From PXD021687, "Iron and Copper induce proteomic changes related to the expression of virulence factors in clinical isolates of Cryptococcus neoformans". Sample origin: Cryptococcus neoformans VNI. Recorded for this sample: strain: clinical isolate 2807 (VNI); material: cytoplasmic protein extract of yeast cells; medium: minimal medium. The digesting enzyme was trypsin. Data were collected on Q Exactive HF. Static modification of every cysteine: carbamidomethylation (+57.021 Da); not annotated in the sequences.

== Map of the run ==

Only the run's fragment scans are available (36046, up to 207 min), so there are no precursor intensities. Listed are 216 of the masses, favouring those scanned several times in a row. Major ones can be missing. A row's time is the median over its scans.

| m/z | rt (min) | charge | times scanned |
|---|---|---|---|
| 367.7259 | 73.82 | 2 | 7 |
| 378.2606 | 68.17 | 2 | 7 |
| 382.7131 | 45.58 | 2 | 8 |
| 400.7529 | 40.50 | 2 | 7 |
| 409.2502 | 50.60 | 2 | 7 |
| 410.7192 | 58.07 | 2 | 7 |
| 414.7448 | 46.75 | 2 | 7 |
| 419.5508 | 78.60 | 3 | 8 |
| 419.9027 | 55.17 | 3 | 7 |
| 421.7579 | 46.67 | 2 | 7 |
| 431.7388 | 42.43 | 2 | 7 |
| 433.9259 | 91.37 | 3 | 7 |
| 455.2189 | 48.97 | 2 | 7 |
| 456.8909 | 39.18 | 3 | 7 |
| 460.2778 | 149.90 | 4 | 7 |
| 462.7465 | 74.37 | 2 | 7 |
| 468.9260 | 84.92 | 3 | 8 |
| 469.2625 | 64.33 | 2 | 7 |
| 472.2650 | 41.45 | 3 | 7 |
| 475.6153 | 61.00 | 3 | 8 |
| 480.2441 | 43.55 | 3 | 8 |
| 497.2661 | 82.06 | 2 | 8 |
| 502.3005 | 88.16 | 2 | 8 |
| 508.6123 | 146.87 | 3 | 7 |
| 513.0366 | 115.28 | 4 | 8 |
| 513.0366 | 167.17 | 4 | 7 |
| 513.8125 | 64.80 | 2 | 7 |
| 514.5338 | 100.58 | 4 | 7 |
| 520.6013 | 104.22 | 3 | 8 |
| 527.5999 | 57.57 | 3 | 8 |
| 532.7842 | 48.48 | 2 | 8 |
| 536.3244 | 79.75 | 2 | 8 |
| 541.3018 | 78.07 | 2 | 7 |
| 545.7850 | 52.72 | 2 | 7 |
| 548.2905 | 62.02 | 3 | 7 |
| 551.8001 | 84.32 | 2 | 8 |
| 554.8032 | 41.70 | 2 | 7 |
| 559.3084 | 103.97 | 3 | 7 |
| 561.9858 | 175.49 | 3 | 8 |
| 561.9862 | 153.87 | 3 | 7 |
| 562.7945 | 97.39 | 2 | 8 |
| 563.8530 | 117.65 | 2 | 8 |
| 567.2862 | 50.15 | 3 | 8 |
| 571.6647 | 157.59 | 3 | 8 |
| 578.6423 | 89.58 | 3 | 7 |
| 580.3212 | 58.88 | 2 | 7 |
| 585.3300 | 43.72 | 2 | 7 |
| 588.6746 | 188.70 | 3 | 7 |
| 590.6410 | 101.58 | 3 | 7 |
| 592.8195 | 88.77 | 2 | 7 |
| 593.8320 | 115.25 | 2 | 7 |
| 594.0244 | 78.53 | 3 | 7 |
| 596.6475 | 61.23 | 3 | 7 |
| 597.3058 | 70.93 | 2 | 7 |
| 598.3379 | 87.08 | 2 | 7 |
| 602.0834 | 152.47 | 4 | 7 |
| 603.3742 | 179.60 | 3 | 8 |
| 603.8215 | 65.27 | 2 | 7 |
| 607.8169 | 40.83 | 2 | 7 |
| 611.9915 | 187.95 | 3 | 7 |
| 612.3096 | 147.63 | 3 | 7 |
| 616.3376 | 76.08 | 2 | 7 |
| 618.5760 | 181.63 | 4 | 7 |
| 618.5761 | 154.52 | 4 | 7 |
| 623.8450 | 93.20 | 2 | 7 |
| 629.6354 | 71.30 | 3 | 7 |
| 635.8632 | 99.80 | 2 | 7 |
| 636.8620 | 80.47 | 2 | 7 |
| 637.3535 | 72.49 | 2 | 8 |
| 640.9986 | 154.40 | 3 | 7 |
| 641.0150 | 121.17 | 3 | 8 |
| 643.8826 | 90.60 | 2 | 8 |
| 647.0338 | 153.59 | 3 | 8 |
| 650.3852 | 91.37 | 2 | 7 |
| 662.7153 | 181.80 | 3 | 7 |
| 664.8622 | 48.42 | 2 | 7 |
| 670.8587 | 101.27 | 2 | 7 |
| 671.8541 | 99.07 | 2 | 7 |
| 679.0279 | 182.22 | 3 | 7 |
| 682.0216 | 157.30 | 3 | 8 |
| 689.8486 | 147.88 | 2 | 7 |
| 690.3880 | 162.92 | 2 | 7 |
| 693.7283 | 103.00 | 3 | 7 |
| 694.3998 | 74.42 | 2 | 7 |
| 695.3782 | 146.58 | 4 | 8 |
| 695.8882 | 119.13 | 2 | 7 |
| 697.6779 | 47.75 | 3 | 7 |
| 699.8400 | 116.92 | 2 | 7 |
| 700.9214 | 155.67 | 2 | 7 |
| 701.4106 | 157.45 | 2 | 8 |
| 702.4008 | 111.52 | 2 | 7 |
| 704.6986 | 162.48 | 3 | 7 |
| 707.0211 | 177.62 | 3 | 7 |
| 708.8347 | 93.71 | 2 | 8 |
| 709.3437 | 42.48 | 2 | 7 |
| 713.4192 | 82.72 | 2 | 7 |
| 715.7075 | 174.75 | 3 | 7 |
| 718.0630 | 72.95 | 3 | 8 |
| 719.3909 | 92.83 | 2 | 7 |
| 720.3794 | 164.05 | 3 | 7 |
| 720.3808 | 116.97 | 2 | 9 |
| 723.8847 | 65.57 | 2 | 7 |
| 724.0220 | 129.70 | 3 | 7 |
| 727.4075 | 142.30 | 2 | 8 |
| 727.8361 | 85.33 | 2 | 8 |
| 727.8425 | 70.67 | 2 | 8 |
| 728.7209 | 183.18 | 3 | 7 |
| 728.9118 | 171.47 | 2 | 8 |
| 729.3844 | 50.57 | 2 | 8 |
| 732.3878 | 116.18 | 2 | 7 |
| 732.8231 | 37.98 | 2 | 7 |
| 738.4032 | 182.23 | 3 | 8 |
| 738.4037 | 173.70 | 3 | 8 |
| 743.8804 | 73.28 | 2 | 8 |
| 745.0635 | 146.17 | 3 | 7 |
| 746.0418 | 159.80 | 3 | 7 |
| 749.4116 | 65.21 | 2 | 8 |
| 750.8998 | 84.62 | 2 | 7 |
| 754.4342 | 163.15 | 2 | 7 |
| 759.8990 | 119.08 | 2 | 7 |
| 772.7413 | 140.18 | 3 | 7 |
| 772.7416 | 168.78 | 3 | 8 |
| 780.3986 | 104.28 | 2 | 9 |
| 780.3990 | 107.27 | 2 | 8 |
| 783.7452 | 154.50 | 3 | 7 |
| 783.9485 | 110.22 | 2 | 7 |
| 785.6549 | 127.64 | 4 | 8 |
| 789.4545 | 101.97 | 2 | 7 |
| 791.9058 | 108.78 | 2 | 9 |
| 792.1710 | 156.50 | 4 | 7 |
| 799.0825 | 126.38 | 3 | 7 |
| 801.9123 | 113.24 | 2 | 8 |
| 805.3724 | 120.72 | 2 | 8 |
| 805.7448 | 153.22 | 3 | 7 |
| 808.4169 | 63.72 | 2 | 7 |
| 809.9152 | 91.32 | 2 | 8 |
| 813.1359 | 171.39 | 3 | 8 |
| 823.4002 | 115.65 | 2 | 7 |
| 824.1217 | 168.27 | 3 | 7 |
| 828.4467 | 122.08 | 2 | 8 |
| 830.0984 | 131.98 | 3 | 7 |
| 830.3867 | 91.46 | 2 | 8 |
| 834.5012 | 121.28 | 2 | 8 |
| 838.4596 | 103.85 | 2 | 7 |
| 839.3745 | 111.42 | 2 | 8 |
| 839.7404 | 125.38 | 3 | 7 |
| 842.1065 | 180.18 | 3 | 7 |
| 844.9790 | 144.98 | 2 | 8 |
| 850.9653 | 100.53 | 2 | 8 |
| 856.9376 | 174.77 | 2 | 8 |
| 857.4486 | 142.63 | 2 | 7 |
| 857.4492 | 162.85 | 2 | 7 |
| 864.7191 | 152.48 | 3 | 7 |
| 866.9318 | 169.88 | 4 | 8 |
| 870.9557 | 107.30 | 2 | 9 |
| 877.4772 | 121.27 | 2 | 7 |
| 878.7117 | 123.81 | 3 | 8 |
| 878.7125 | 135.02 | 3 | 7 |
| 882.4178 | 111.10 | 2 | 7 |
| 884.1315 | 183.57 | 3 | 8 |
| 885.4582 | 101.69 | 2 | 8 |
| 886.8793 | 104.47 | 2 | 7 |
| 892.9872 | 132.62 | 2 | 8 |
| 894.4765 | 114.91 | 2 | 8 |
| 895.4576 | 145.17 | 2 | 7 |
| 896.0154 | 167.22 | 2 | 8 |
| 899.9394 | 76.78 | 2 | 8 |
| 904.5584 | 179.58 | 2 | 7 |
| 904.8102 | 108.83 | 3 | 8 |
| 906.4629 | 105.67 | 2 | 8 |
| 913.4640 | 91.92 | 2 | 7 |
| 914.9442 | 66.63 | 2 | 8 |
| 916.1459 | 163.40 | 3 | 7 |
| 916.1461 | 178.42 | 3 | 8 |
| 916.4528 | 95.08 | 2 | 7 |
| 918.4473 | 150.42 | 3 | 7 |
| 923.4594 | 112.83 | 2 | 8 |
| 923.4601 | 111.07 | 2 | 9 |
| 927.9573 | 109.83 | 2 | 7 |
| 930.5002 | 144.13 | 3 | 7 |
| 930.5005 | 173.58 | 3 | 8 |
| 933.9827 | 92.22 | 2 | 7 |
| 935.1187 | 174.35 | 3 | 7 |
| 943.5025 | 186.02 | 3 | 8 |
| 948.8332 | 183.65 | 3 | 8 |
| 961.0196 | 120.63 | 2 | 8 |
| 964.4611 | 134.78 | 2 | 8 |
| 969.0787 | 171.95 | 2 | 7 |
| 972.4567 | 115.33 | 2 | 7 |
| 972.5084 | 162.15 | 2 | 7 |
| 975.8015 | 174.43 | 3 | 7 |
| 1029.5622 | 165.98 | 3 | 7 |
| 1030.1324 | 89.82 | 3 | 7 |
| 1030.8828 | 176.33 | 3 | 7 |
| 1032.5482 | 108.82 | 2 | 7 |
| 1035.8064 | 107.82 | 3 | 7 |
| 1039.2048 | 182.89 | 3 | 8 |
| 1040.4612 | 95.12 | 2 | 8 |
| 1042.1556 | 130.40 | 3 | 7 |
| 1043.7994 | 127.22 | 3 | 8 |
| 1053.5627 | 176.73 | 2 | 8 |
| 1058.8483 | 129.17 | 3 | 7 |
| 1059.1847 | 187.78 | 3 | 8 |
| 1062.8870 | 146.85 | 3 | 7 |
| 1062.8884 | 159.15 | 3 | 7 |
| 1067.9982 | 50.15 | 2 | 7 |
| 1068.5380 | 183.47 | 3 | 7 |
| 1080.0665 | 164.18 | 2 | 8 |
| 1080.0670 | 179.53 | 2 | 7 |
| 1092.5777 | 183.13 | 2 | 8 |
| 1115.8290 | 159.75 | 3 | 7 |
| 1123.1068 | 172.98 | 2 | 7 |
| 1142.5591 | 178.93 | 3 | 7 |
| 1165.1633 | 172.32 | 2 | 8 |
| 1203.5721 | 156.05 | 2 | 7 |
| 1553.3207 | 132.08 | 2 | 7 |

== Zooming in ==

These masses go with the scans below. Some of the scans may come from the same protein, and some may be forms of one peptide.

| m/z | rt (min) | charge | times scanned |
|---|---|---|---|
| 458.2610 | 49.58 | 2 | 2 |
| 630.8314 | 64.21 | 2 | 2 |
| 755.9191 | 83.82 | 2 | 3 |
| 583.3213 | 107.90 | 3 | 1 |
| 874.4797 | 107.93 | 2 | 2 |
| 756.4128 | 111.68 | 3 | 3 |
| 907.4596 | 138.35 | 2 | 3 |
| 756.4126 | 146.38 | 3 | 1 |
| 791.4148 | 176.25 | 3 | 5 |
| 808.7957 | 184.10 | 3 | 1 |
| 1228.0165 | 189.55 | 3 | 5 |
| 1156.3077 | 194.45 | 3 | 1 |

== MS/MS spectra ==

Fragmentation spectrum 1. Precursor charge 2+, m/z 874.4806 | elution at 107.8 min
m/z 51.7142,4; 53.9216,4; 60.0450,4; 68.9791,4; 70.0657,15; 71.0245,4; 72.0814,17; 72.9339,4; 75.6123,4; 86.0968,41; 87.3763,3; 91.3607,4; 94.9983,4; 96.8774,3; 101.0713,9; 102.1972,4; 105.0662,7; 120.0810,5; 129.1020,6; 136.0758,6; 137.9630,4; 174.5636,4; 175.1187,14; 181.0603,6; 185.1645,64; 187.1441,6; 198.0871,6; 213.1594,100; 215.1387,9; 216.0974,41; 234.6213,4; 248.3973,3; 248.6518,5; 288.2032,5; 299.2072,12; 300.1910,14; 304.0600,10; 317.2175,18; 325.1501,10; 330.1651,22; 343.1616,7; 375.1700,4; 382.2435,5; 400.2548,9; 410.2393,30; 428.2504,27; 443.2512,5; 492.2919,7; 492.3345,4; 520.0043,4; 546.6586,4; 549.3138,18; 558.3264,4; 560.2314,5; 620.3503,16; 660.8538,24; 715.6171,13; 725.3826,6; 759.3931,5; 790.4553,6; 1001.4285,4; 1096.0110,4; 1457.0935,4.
Interpretation: LVSQPTFANGLAGGFLR
How sure: firm
Source protein: Solute carrier family 25 (Mitochondrial phosphate transporter), member 3 (CNAG_06377, J9W358)
Ions assigned: {"60.0450": "imm(S)", "70.0657": "imm(P)", "72.0814": "imm(V)", "86.0968": "imm(L/I)", "101.0713": "imm(Q)", "120.0810": "imm(F)", "175.1187": "y_1", "185.1645": "a_2", "198.0871": "SQ-H2O internal", "213.1594": "b_2", "216.0974": "SQ internal", "288.2032": "y_2", "300.1910": "b_3", "400.2548": "a_4", "410.2393": "b_4-H2O", "428.2504": "b_4", "492.2919": "y_4", "549.3138": "y_5", "620.3503": "y_6", "660.8538": "y_13++", "759.3931": "y_15-H2O++", "790.4553": "y_8"}

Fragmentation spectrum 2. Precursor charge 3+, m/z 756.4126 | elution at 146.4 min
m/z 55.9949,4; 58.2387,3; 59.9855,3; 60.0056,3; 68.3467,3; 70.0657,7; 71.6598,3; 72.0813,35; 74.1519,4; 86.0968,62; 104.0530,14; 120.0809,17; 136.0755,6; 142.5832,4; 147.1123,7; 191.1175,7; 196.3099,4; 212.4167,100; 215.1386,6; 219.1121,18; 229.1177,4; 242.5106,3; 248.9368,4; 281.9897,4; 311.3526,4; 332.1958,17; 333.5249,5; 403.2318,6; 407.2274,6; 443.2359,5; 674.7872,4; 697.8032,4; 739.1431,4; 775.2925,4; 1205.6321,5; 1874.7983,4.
Interpretation: FALAGALGCAVTHGALTPVDVVK
How sure: tentative
Source protein: Solute carrier family 25 (Mitochondrial phosphate transporter), member 3 (CNAG_06377, J9W358), if the peptide is right
Ions assigned: {"70.0657": "imm(P)", "72.0813": "imm(V)", "86.0968": "imm(L/I)", "120.0809": "imm(F)", "147.1123": "y_1", "191.1175": "a_2", "215.1386": "LT internal", "219.1121": "b_2", "332.1958": "b_3", "403.2318": "b_4"}

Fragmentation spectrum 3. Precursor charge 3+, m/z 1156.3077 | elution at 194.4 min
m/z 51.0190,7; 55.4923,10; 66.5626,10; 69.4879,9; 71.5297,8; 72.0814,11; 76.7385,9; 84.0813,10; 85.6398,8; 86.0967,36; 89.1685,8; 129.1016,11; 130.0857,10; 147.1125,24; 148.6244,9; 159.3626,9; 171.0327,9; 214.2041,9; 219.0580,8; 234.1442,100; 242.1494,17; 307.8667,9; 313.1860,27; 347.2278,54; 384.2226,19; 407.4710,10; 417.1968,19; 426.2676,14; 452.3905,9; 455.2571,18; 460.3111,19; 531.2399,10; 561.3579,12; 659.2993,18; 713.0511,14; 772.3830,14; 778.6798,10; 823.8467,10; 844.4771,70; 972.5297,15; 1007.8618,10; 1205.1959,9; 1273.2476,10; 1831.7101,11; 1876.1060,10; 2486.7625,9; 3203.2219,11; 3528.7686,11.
Interpretation: DSLTGGQLTGLNLTSGLIAGLAAAVISQPADTLLSK
How sure: good
Source protein: Solute carrier family 25 (Mitochondrial phosphate transporter), member 3 (CNAG_06377, J9W358)
Ions assigned: {"72.0814": "imm(V)", "84.0813": "imm(K-NH3)", "86.0967": "imm(L/I)", "129.1016": "y_1-H2O", "130.0857": "y_1-NH3", "147.1125": "y_1", "234.1442": "y_2", "242.1494": "QL internal", "313.1860": "AGLA internal", "347.2278": "y_3", "417.1968": "b_4", "460.3111": "y_4", "531.2399": "b_6", "561.3579": "y_5", "659.2993": "b_7", "772.3830": "b_8", "844.4771": "y_8", "972.5297": "y_9"}

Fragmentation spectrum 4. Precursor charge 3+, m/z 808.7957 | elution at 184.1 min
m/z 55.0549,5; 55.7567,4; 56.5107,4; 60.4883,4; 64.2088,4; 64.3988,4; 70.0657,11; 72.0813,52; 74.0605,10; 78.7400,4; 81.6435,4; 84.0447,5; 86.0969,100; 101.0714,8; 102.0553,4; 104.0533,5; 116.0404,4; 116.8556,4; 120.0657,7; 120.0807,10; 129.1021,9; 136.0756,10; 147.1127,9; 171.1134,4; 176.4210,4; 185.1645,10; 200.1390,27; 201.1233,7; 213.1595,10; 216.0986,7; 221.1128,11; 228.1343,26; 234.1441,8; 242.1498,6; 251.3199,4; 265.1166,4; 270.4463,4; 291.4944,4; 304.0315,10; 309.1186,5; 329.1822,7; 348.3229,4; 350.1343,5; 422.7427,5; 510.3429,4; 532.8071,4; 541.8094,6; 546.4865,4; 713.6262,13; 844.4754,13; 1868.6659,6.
Compared with scan 3, the neutral mass is about 1042.54 Da lighter. Recurring here: scan 3's y_1, y_2 and y_8.
Interpretation: NLTSGLIAGLAAAVISQPADTLLSK
How sure: tentative
Source protein: Solute carrier family 25 (Mitochondrial phosphate transporter), member 3 (CNAG_06377, J9W358), if the peptide is right
Ions assigned: {"70.0657": "imm(P)", "72.0813": "imm(V)", "74.0605": "y_1++", "84.0447": "imm(Q-NH3)", "86.0969": "imm(L/I)", "101.0714": "imm(Q)", "129.1021": "y_1-H2O", "147.1127": "y_1", "171.1134": "GL internal", "185.1645": "VI-CO internal", "200.1390": "a_2", "201.1233": "IS internal", "213.1595": "VI internal", "216.0986": "SQ internal", "228.1343": "b_2", "234.1441": "y_2", "242.1498": "IAG internal", "329.1822": "b_3", "422.7427": "y_8++", "844.4754": "y_8"}

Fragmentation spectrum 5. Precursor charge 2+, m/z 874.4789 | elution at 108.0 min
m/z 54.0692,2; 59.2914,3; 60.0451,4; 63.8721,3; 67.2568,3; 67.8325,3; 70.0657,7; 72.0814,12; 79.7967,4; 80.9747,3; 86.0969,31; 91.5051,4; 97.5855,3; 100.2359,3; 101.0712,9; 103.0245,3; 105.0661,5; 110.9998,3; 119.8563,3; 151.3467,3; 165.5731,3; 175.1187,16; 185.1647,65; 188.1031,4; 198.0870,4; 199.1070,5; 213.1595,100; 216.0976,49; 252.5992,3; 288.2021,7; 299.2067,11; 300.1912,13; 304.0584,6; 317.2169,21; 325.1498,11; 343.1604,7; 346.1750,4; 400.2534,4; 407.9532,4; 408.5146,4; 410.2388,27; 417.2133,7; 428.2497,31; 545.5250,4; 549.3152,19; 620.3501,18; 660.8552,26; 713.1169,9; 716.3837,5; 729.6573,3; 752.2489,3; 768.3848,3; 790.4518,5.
Same precursor as scan 1 and at about the same time. The peaks in common include that scan's b_3, b_4, y_1, y_2, y_5, y_6, y_8 and y_13++.
Interpretation: LVSQPTFANGLAGGFLR
How sure: firm
Source protein: Solute carrier family 25 (Mitochondrial phosphate transporter), member 3 (CNAG_06377, J9W358)
Ions assigned: {"60.0451": "imm(S)", "70.0657": "imm(P)", "72.0814": "imm(V)", "86.0969": "imm(L/I)", "101.0712": "imm(Q)", "175.1187": "y_1", "185.1647": "a_2", "188.1031": "SQ-CO internal", "198.0870": "SQ-H2O internal", "199.1070": "PT internal", "213.1595": "b_2", "216.0976": "SQ internal", "288.2021": "y_2", "300.1912": "b_3", "346.1750": "PTF internal", "400.2534": "a_4", "410.2388": "b_4-H2O", "417.2133": "PTFA internal", "428.2497": "b_4", "549.3152": "y_5", "620.3501": "y_6", "660.8552": "y_13++", "790.4518": "y_8"}

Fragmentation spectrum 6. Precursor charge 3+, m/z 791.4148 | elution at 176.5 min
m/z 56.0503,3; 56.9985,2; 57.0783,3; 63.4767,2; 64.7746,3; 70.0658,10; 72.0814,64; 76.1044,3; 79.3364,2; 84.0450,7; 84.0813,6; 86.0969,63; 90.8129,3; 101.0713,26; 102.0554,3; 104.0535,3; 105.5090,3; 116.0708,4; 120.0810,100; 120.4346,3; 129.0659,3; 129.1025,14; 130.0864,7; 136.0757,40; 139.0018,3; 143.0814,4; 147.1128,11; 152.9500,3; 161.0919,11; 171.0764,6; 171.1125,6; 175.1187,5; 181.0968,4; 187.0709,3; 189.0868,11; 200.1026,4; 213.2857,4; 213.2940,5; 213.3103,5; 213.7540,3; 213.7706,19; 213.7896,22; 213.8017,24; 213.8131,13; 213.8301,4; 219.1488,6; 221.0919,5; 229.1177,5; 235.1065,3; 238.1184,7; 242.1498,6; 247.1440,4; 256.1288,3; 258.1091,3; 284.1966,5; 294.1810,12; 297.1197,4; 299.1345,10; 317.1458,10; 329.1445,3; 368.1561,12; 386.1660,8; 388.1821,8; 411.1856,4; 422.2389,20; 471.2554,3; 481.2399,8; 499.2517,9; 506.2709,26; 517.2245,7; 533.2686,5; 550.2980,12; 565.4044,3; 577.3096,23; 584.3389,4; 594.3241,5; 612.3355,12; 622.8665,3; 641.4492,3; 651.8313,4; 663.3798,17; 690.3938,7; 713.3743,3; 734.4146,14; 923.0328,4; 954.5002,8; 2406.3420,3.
Interpretation: EGAGALLTGFGPTFVGYAIQGAFK
How sure: firm
Source protein: Solute carrier family 25 (Mitochondrial phosphate transporter), member 3 (CNAG_06377, J9W358)
Ions assigned: {"70.0658": "imm(P)", "72.0814": "imm(V)", "84.0450": "imm(E-H2O)", "84.0813": "imm(K-NH3)", "86.0969": "imm(L/I)", "101.0713": "imm(Q)", "102.0554": "a_1", "120.0810": "imm(F)", "129.0659": "GA internal", "129.1025": "y_1-H2O", "130.0864": "y_1-NH3", "136.0757": "imm(Y)", "147.1128": "y_1", "187.0709": "b_2", "200.1026": "AGA internal", "219.1488": "FV-CO internal", "221.0919": "GY internal", "235.1065": "YA internal", "238.1184": "GPT-H2O internal", "242.1498": "IQ internal", "247.1440": "FV internal", "256.1288": "GPT internal", "258.1091": "b_3", "294.1810": "y_2", "297.1197": "b_4-H2O", "368.1561": "b_5-H2O", "386.1660": "b_5", "422.2389": "y_4", "471.2554": "a_6", "481.2399": "b_6-H2O", "499.2517": "b_6", "533.2686": "y_5-NH3", "550.2980": "y_5", "584.3389": "a_7", "594.3241": "b_7-H2O", "612.3355": "b_7", "663.3798": "y_6", "713.3743": "b_8", "734.4146": "y_7", "954.5002": "y_9"}

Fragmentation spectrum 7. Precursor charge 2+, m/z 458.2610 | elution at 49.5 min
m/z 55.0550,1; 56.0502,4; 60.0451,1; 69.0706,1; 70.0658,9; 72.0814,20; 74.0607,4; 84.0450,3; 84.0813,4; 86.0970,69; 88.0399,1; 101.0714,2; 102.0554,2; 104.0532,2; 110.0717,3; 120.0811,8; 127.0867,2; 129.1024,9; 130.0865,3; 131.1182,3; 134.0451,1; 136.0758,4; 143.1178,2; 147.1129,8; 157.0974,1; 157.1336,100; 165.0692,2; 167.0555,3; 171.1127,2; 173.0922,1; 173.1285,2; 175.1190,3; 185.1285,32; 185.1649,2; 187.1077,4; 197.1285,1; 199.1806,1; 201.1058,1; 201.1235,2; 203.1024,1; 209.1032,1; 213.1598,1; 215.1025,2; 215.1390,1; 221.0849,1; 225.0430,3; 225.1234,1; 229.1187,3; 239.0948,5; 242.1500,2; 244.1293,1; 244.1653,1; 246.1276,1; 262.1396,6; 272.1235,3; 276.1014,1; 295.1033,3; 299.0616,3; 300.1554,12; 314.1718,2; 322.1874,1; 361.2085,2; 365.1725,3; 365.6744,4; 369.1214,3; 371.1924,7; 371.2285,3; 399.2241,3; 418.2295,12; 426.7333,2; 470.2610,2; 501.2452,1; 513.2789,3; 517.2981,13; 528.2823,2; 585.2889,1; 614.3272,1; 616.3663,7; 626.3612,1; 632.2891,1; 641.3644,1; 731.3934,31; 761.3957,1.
Interpretation: AIDVVGVDK
How sure: firm
Source protein: Solute carrier family 25 (Mitochondrial phosphate transporter), member 3 (CNAG_06377, J9W358)
Ions assigned: {"72.0814": "imm(V)", "84.0813": "imm(K-NH3)", "86.0970": "imm(L/I)", "88.0399": "imm(D)", "129.1024": "y_1-H2O", "130.0865": "y_1-NH3", "147.1129": "y_1", "157.0974": "VG internal", "157.1336": "a_2", "185.1285": "b_2", "187.1077": "DV-CO internal", "201.1058": "y_4-NH3++", "201.1235": "ID-CO internal", "215.1025": "DV internal", "229.1187": "ID internal", "244.1293": "y_2-H2O", "262.1396": "y_2", "272.1235": "GVD internal", "300.1554": "b_3", "314.1718": "DVV internal", "361.2085": "y_3", "371.1924": "DVVG internal", "371.2285": "a_4", "399.2241": "b_4", "418.2295": "y_4", "517.2981": "y_5", "616.3663": "y_6", "731.3934": "y_7"}

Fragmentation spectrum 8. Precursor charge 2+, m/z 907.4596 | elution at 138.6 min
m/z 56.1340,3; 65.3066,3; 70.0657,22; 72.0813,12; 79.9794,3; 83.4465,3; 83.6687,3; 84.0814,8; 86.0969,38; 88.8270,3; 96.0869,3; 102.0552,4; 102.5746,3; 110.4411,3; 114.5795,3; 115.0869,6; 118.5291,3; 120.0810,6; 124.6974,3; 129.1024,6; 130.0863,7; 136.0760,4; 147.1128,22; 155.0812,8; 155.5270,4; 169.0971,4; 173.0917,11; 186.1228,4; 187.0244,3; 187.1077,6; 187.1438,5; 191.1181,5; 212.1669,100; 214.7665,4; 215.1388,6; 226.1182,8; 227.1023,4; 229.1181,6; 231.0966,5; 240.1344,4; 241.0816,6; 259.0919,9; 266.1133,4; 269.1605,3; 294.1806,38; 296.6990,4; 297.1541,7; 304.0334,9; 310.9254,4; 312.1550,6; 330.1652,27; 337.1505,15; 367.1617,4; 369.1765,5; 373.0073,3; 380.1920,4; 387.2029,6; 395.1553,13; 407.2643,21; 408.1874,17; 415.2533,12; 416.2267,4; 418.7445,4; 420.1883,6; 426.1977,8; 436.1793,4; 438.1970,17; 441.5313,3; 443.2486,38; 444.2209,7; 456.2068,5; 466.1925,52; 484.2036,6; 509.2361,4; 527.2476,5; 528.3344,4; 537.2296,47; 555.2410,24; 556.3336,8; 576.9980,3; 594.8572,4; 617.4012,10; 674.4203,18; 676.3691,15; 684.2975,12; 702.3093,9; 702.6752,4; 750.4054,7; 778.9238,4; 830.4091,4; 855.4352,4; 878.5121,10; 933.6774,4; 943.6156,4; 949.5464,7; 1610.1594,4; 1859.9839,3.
Interpretation: EEGPAAFYAGFGPILFK
How sure: firm
Source protein: Solute carrier family 25 (Mitochondrial phosphate transporter), member 3 (CNAG_06377, J9W358)
Ions assigned: {"70.0657": "imm(P)", "84.0814": "imm(K-NH3)", "86.0969": "imm(L/I)", "102.0552": "a_1", "120.0810": "imm(F)", "129.1024": "y_1-H2O", "130.0863": "y_1-NH3", "136.0760": "imm(Y)", "147.1128": "y_1", "155.0812": "GP internal", "169.0971": "PA internal", "226.1182": "GPA internal", "231.0966": "a_2", "240.1344": "PAA internal", "241.0816": "b_2-H2O", "259.0919": "b_2", "294.1806": "y_2", "297.1541": "GPAA internal", "387.2029": "PAAF internal", "395.1553": "b_4-H2O", "407.2643": "y_3", "456.2068": "a_5", "466.1925": "b_5-H2O", "484.2036": "b_5", "527.2476": "a_6", "537.2296": "b_6-H2O", "555.2410": "b_6", "617.4012": "y_5", "674.4203": "y_6", "684.2975": "b_7-H2O", "702.3093": "b_7", "878.5121": "y_8", "949.5464": "y_9"}

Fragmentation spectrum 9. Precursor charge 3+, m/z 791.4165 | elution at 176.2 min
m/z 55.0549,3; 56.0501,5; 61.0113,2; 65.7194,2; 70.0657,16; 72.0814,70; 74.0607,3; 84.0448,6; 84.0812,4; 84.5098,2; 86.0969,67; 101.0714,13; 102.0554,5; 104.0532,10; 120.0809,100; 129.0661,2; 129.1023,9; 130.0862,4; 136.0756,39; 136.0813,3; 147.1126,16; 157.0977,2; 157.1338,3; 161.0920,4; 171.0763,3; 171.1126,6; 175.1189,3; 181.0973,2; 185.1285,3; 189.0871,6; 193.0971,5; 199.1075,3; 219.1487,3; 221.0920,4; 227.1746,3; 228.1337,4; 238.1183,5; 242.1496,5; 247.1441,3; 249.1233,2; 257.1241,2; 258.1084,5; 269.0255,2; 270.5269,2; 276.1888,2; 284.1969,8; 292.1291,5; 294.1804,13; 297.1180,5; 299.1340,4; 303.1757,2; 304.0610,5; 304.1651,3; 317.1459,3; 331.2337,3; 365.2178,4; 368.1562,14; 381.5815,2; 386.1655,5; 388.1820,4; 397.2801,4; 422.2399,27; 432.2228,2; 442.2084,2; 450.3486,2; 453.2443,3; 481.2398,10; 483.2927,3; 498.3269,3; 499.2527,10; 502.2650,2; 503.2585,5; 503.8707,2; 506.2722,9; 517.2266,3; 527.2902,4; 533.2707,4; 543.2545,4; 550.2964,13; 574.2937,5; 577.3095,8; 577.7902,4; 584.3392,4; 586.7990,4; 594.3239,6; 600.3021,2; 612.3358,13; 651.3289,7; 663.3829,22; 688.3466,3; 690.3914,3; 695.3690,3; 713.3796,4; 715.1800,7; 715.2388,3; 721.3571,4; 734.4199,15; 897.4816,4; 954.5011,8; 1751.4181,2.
The same precursor as scan 6 and at about the same time. Shared peaks include scan 6's b_8, y_1, y_2, y_4, y_5, y_6, y_7 and y_9.
Interpretation: EGAGALLTGFGPTFVGYAIQGAFK
How sure: firm
Source protein: Solute carrier family 25 (Mitochondrial phosphate transporter), member 3 (CNAG_06377, J9W358)
Ions assigned: {"70.0657": "imm(P)", "72.0814": "imm(V)", "74.0607": "y_1++", "84.0448": "imm(E-H2O)", "84.0812": "imm(K-NH3)", "86.0969": "imm(L/I)", "101.0714": "imm(Q)", "102.0554": "a_1", "120.0809": "imm(F)", "129.0661": "GA internal", "129.1023": "y_1-H2O", "130.0862": "y_1-NH3", "136.0756": "imm(Y)", "147.1126": "y_1", "157.0977": "VG internal", "157.1338": "AL-CO internal", "171.1126": "PT-CO internal", "181.0973": "PT-H2O internal", "185.1285": "AL internal", "193.0971": "GY-CO internal", "199.1075": "PT internal", "219.1487": "FV-CO internal", "221.0920": "GY internal", "227.1746": "LL internal", "242.1496": "IQ internal", "247.1441": "FV internal", "249.1233": "TF internal", "257.1241": "QGA internal", "258.1084": "b_3", "292.1291": "GYA internal", "294.1804": "y_2", "297.1180": "b_4-H2O", "304.1651": "FVG internal", "365.2178": "y_3", "368.1562": "b_5-H2O", "386.1655": "b_5", "422.2399": "y_4", "481.2398": "b_6-H2O", "499.2527": "b_6", "502.2650": "PTFVG internal", "527.2902": "y_10++", "533.2707": "y_5-NH3", "550.2964": "y_5", "584.3392": "a_7", "594.3239": "b_7-H2O", "612.3358": "b_7", "663.3829": "y_6", "695.3690": "b_8-H2O", "713.3796": "b_8", "734.4199": "y_7", "897.4816": "y_8", "954.5011": "y_9"}

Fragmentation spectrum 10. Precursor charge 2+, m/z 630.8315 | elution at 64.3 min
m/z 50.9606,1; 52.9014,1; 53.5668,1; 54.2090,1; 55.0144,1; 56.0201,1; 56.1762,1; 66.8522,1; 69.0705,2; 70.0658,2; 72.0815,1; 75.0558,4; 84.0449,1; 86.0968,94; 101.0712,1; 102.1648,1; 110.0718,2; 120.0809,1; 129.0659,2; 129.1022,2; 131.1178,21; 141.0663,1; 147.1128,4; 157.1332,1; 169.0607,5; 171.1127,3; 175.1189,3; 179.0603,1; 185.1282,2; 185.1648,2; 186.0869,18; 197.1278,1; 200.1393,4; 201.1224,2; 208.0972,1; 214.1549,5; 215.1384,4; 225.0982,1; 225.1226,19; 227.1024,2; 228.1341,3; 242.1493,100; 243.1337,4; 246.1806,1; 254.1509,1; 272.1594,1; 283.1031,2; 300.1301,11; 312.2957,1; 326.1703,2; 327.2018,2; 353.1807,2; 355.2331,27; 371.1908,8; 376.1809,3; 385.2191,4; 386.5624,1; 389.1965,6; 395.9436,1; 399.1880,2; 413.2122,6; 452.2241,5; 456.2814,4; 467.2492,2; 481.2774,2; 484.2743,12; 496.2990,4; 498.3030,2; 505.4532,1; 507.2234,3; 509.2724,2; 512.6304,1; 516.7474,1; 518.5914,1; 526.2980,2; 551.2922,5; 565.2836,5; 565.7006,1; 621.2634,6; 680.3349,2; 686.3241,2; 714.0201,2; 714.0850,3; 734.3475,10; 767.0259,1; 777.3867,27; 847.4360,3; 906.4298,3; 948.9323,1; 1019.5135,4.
Interpretation: IQLEPEVYNR
How sure: firm
Source protein: Solute carrier family 25 (Mitochondrial phosphate transporter), member 3 (CNAG_06377, J9W358)
Ions assigned: {"70.0658": "imm(P)", "72.0815": "imm(V)", "84.0449": "imm(E-H2O)", "86.0968": "imm(L/I)", "101.0712": "imm(Q)", "175.1189": "y_1", "214.1549": "a_2", "215.1384": "LE-CO internal", "225.1226": "b_2-NH3", "227.1024": "EP internal", "242.1493": "b_2", "243.1337": "LE internal", "326.1703": "PEV internal", "353.1807": "QLE-H2O internal", "355.2331": "b_3", "371.1908": "QLE internal", "389.1965": "y_6++", "452.2241": "y_3", "456.2814": "a_4", "467.2492": "b_4-NH3", "484.2743": "b_4", "551.2922": "y_4", "565.2836": "y_9-H2O++", "680.3349": "y_5", "777.3867": "y_6", "906.4298": "y_7", "1019.5135": "y_8"}

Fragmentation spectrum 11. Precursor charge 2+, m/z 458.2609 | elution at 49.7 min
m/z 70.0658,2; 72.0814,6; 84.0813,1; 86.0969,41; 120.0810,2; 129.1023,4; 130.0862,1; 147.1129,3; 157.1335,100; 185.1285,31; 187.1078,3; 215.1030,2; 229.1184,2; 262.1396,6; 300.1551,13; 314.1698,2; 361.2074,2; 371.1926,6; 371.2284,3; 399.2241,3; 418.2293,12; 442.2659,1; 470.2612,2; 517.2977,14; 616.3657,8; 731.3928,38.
The same precursor as scan 7 and at about the same time. Shared peaks include scan 7's b_4, y_1, y_2, y_3, y_4, y_5, y_6 and y_7.
Interpretation: AIDVVGVDK
How sure: firm
Source protein: Solute carrier family 25 (Mitochondrial phosphate transporter), member 3 (CNAG_06377, J9W358)
Ions assigned: {"72.0814": "imm(V)", "84.0813": "imm(K-NH3)", "86.0969": "imm(L/I)", "129.1023": "y_1-H2O", "130.0862": "y_1-NH3", "147.1129": "y_1", "157.1335": "a_2", "185.1285": "b_2", "187.1078": "DV-CO internal", "215.1030": "DV internal", "229.1184": "ID internal", "262.1396": "y_2", "300.1551": "b_3", "314.1698": "DVV internal", "361.2074": "y_3", "371.1926": "DVVG internal", "371.2284": "a_4", "399.2241": "b_4", "418.2293": "y_4", "517.2977": "y_5", "616.3657": "y_6", "731.3928": "y_7"}

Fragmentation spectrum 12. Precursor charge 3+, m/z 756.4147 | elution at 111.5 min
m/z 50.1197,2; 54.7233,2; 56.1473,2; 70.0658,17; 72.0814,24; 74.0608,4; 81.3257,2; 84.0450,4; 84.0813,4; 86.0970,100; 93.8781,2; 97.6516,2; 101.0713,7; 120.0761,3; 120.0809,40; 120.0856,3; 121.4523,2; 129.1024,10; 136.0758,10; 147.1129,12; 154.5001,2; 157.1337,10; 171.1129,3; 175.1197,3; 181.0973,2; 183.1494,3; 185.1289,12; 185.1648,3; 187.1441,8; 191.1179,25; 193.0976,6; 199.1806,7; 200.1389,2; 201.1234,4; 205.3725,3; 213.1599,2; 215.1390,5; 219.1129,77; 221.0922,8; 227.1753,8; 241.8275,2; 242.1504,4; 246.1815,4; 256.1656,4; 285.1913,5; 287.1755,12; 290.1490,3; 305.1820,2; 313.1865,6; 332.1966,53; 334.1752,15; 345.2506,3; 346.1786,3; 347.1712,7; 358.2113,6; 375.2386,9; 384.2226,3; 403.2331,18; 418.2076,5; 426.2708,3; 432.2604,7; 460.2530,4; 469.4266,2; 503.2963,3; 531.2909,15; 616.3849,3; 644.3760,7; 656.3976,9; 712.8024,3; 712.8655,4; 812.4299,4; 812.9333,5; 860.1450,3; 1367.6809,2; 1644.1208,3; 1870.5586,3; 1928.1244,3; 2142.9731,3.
Interpretation: FALAGALGCAVTHGALTPVDVVK
How sure: good
Source protein: Solute carrier family 25 (Mitochondrial phosphate transporter), member 3 (CNAG_06377, J9W358)
Ions assigned: {"70.0658": "imm(P)", "72.0814": "imm(V)", "74.0608": "y_1++", "84.0813": "imm(K-NH3)", "86.0970": "imm(L/I)", "120.0809": "imm(F)", "129.1024": "y_1-H2O", "147.1129": "y_1", "157.1337": "AL-CO internal", "171.1129": "LG internal", "185.1289": "AL internal", "187.1441": "LT-CO internal", "191.1179": "a_2", "201.1234": "VT internal", "215.1390": "LT internal", "219.1129": "b_2", "242.1504": "LAG internal", "246.1815": "y_2", "256.1656": "ALA internal", "313.1865": "ALAG internal", "332.1966": "b_3", "345.2506": "y_3", "375.2386": "a_4", "403.2331": "b_4", "432.2604": "a_5", "460.2530": "b_5", "503.2963": "a_6", "531.2909": "b_6", "616.3849": "a_7", "644.3760": "b_7", "656.3976": "y_6", "812.4299": "y_16++", "812.9333": "y_16++ iso1"}

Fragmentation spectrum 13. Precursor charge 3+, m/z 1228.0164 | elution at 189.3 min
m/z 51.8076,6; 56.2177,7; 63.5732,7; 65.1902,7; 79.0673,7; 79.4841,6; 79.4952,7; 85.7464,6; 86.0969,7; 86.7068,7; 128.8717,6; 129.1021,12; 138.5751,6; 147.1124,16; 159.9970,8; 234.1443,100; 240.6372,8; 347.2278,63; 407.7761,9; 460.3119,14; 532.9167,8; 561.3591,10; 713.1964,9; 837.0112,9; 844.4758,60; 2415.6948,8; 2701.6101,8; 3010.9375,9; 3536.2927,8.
Against scan 3, this peptide measures about 215.13 Da heavier. Shared peaks include that scan's y_1, y_2, y_3, y_4, y_5 and y_8.
Interpretation: SKDSLTGGQLTGLNLTSGLIAGLAAAVISQPADTLLSK
How sure: tentative
Source protein: Solute carrier family 25 (Mitochondrial phosphate transporter), member 3 (CNAG_06377, J9W358), if the peptide is right
Ions assigned: {"86.0969": "imm(L/I)", "129.1021": "y_1-H2O", "147.1124": "y_1", "234.1443": "y_2", "347.2278": "y_3", "460.3119": "y_4", "561.3591": "y_5", "844.4758": "y_8"}

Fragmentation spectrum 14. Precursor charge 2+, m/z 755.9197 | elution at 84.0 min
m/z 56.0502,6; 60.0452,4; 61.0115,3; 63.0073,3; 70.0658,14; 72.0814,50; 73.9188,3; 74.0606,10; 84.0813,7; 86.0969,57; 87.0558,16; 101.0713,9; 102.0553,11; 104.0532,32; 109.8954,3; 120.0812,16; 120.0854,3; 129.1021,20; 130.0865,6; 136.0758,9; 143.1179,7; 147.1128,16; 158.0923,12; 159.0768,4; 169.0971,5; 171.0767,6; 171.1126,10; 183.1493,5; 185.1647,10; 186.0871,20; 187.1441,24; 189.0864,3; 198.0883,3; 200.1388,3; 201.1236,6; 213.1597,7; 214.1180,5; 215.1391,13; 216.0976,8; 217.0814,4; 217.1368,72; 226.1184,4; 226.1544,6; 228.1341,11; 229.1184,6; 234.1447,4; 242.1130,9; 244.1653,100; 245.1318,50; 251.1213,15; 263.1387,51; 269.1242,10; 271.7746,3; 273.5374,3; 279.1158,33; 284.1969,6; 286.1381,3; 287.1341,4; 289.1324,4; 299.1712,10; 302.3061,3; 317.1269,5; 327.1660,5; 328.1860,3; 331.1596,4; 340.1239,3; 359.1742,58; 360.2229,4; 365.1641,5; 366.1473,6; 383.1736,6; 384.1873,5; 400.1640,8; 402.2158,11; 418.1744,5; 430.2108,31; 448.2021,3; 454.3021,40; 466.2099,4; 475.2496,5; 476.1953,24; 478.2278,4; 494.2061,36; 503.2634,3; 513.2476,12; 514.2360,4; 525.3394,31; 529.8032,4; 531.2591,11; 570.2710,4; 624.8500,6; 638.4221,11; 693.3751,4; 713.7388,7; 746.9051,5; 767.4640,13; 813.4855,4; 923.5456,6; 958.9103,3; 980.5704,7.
Interpretation: MLNATGGVEIAPIPK
How sure: firm
Source protein: Solute carrier family 25 (Mitochondrial phosphate transporter), member 3 (CNAG_06377, J9W358)
Ions assigned: {"70.0658": "imm(P)", "72.0814": "imm(V)", "74.0606": "imm(T)", "84.0813": "imm(K-NH3)", "86.0969": "imm(L/I)", "87.0558": "imm(N)", "102.0553": "imm(E)", "104.0532": "imm(M)", "129.1021": "y_1-H2O", "130.0865": "y_1-NH3", "147.1128": "y_1", "158.0923": "NA-CO internal", "159.0768": "TG internal", "169.0971": "AP internal", "186.0871": "NA internal", "198.0883": "TGG-H2O internal", "200.1388": "LN-CO internal", "201.1236": "VE-CO internal", "214.1180": "GGV internal", "216.0976": "TGG internal", "217.1368": "a_2", "226.1544": "y_2-H2O", "228.1341": "LN internal", "229.1184": "VE internal", "244.1653": "y_2", "245.1318": "b_2", "269.1242": "NAT-H2O internal", "286.1381": "GVE internal", "287.1341": "NAT internal", "299.1712": "LNA internal", "359.1742": "b_3", "402.2158": "a_4", "430.2108": "b_4", "454.3021": "y_4", "503.2634": "a_5", "513.2476": "b_5-H2O", "514.2360": "b_5-NH3", "525.3394": "y_5", "531.2591": "b_5", "570.2710": "b_6-H2O", "624.8500": "y_13-H2O++", "638.4221": "y_6", "746.9051": "prec-H2O++", "767.4640": "y_7", "980.5704": "y_10"}

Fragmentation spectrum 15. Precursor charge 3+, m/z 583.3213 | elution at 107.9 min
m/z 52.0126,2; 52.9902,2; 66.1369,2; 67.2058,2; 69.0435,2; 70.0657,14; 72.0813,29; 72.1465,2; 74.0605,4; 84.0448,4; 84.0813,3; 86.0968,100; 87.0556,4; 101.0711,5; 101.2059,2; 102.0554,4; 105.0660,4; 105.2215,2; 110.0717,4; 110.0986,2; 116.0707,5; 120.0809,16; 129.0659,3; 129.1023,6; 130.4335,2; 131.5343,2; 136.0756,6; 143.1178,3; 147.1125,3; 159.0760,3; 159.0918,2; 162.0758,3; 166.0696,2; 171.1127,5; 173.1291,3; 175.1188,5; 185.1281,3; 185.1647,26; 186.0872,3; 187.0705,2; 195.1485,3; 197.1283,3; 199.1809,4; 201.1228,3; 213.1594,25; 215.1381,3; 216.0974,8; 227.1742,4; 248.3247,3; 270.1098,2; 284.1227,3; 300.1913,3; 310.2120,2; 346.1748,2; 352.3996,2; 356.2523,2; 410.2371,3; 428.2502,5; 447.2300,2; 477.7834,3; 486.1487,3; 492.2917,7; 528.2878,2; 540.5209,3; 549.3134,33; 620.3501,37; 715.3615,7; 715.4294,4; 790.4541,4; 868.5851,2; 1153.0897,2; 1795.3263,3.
Same neutral mass as scan 5, at another charge and at about the same time. The peaks in common include that scan's b_2, b_3, b_4, y_1, y_5, y_6 and y_8.
Interpretation: LVSQPTFANGLAGGFLR
How sure: firm
Source protein: Solute carrier family 25 (Mitochondrial phosphate transporter), member 3 (CNAG_06377, J9W358)
Ions assigned: {"70.0657": "imm(P)", "72.0813": "imm(V)", "74.0605": "imm(T)", "84.0448": "imm(Q-NH3)", "86.0968": "imm(L/I)", "87.0556": "imm(N)", "101.0711": "imm(Q)", "120.0809": "imm(F)", "129.0659": "AG internal", "143.1178": "GL-CO internal", "171.1127": "GL internal", "175.1188": "y_1", "185.1281": "LA internal", "185.1647": "a_2", "186.0872": "AN internal", "195.1485": "b_2-H2O", "213.1594": "b_2", "216.0974": "SQ internal", "300.1913": "b_3", "346.1748": "PTF internal", "410.2371": "b_4-H2O", "428.2502": "b_4", "492.2917": "y_4", "549.3134": "y_5", "620.3501": "y_6", "790.4541": "y_8"}

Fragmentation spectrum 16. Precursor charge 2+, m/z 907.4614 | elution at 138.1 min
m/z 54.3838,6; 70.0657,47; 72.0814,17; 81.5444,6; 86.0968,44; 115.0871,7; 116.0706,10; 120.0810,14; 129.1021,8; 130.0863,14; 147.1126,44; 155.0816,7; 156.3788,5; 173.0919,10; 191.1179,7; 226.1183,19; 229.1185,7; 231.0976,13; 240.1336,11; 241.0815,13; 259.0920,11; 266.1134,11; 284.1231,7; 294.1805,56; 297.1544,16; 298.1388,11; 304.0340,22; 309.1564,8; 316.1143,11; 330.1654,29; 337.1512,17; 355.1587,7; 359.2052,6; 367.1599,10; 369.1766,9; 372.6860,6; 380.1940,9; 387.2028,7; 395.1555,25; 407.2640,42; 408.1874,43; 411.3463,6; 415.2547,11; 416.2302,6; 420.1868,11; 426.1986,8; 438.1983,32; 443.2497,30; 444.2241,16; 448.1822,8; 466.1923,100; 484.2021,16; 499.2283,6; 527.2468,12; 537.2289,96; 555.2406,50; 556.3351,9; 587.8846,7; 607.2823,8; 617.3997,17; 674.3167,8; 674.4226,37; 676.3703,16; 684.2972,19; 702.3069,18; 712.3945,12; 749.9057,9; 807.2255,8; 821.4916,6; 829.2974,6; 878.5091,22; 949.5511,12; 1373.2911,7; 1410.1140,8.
Same precursor as scan 8 and at about the same time. Recurring here: that scan's b_7, y_1, y_2, y_3, y_5, y_6, y_8 and y_9.
Interpretation: EEGPAAFYAGFGPILFK
How sure: firm
Source protein: Solute carrier family 25 (Mitochondrial phosphate transporter), member 3 (CNAG_06377, J9W358)
Ions assigned: {"70.0657": "imm(P)", "86.0968": "imm(L/I)", "120.0810": "imm(F)", "129.1021": "y_1-H2O", "130.0863": "y_1-NH3", "147.1126": "y_1", "155.0816": "GP internal", "226.1183": "GPA internal", "231.0976": "a_2", "240.1336": "PAA internal", "241.0815": "b_2-H2O", "259.0920": "b_2", "266.1134": "EGP-H2O internal", "284.1231": "EGP internal", "294.1805": "y_2", "297.1544": "GPAA internal", "316.1143": "b_3", "355.1587": "EGPA internal", "387.2028": "PAAF internal", "395.1555": "b_4-H2O", "407.2640": "y_3", "466.1923": "b_5-H2O", "484.2021": "b_5", "527.2468": "a_6", "537.2289": "b_6-H2O", "555.2406": "b_6", "617.3997": "y_5", "674.3167": "a_7", "674.4226": "y_6", "684.2972": "b_7-H2O", "702.3069": "b_7", "749.9057": "y_14++", "821.4916": "y_7", "878.5091": "y_8", "949.5511": "y_9"}

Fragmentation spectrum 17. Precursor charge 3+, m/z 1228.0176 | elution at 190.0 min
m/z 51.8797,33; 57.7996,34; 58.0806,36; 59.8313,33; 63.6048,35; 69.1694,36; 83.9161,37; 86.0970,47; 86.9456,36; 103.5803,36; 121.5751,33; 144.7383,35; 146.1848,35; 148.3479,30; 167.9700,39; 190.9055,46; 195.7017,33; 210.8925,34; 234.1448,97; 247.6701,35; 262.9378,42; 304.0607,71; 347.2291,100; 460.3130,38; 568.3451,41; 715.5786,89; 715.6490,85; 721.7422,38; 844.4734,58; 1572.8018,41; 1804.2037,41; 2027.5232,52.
Against scan 3, this peptide measures about 215.13 Da heavier. Shared peaks include that scan's y_2, y_3, y_4 and y_8.
Interpretation: SKDSLTGGQLTGLNLTSGLIAGLAAAVISQPADTLLSK
How sure: tentative
Source protein: Solute carrier family 25 (Mitochondrial phosphate transporter), member 3 (CNAG_06377, J9W358), if the peptide is right
Ions assigned: {"86.0970": "imm(L/I)", "234.1448": "y_2", "347.2291": "y_3", "460.3130": "y_4", "844.4734": "y_8"}

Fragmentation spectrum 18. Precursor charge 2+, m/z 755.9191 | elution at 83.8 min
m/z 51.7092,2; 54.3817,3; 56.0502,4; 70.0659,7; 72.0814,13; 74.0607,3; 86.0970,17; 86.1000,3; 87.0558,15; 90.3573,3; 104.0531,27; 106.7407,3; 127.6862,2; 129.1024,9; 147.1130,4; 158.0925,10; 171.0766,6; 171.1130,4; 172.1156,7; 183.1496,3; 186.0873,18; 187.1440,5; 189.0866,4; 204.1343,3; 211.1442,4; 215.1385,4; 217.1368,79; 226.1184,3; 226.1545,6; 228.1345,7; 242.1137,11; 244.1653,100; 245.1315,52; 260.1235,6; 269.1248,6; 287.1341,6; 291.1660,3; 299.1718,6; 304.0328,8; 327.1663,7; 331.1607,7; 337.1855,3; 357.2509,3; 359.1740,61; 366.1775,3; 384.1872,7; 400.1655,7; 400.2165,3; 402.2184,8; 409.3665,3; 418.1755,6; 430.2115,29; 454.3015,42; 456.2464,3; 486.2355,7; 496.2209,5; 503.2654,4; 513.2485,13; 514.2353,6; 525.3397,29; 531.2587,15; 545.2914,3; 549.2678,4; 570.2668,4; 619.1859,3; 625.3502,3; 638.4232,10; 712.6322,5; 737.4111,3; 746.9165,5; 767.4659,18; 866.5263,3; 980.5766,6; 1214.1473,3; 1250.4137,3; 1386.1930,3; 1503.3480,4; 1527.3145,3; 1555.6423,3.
The same precursor as scan 14 and at about the same time. The peaks in common include that scan's b_5, y_1, y_2, y_4, y_5, y_6, y_7 and y_10.
Interpretation: MLNATGGVEIAPIPK
How sure: firm
Source protein: Solute carrier family 25 (Mitochondrial phosphate transporter), member 3 (CNAG_06377, J9W358)
Ions assigned: {"70.0659": "imm(P)", "72.0814": "imm(V)", "74.0607": "imm(T)", "86.0970": "imm(L/I)", "87.0558": "imm(N)", "104.0531": "imm(M)", "129.1024": "y_1-H2O", "147.1130": "y_1", "158.0925": "NA-CO internal", "183.1496": "PI-CO internal", "186.0873": "NA internal", "211.1442": "PI internal", "217.1368": "a_2", "226.1545": "y_2-H2O", "228.1345": "LN internal", "244.1653": "y_2", "245.1315": "b_2", "269.1248": "NAT-H2O internal", "287.1341": "NAT internal", "299.1718": "LNA internal", "357.2509": "y_3", "359.1740": "b_3", "400.2165": "LNAT internal", "402.2184": "a_4", "430.2115": "b_4", "454.3015": "y_4", "503.2654": "a_5", "513.2485": "b_5-H2O", "514.2353": "b_5-NH3", "525.3397": "y_5", "531.2587": "b_5", "570.2668": "b_6-H2O", "638.4232": "y_6", "746.9165": "prec-H2O++", "767.4659": "y_7", "866.5263": "y_8", "980.5766": "y_10"}

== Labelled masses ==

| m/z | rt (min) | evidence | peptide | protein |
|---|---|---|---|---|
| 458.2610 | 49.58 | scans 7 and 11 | AIDVVGVDK | Solute carrier family 25 (Mitochondrial phosphate transporter), member 3 (J9W358) |
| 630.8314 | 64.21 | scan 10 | IQLEPEVYNR | Solute carrier family 25 (Mitochondrial phosphate transporter), member 3 (J9W358) |
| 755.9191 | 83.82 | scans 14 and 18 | MLNATGGVEIAPIPK | Solute carrier family 25 (Mitochondrial phosphate transporter), member 3 (J9W358) |
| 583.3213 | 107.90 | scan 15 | LVSQPTFANGLAGGFLR | Solute carrier family 25 (Mitochondrial phosphate transporter), member 3 (J9W358) |
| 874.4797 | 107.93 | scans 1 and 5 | LVSQPTFANGLAGGFLR | Solute carrier family 25 (Mitochondrial phosphate transporter), member 3 (J9W358) |
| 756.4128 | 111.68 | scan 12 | FALAGALGCAVTHGALTPVDVVK | Solute carrier family 25 (Mitochondrial phosphate transporter), member 3 (J9W358) |
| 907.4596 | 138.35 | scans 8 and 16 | EEGPAAFYAGFGPILFK | Solute carrier family 25 (Mitochondrial phosphate transporter), member 3 (J9W358) |
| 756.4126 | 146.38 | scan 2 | FALAGALGCAVTHGALTPVDVVK (uncertain) | Solute carrier family 25 (Mitochondrial phosphate transporter), member 3 (J9W358), if the peptide is right |
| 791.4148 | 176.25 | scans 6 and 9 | EGAGALLTGFGPTFVGYAIQGAFK | Solute carrier family 25 (Mitochondrial phosphate transporter), member 3 (J9W358) |
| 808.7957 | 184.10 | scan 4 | NLTSGLIAGLAAAVISQPADTLLSK (uncertain) | Solute carrier family 25 (Mitochondrial phosphate transporter), member 3 (J9W358), if the peptide is right |
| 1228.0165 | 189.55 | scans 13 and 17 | SKDSLTGGQLTGLNLTSGLIAGLAAAVISQPADTLLSK (uncertain) | Solute carrier family 25 (Mitochondrial phosphate transporter), member 3 (J9W358), if the peptide is right |
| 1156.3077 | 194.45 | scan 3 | DSLTGGQLTGLNLTSGLIAGLAAAVISQPADTLLSK | Solute carrier family 25 (Mitochondrial phosphate transporter), member 3 (J9W358) |

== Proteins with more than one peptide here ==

- Scans 1, 3, 5, 6, 7, 8, 9, 10, 11, 12, 14, 15, 16 and 18: 8 peptides of Solute carrier family 25 (Mitochondrial phosphate transporter), member 3 (CNAG_06377, J9W358). These scans cover residues 78-100, 103-112, 125-148, 159-167, 201-217, 221-237, 265-300 and 356-370 of its 370 residues. Scans 2, 4, 13 and 17 may belong here too.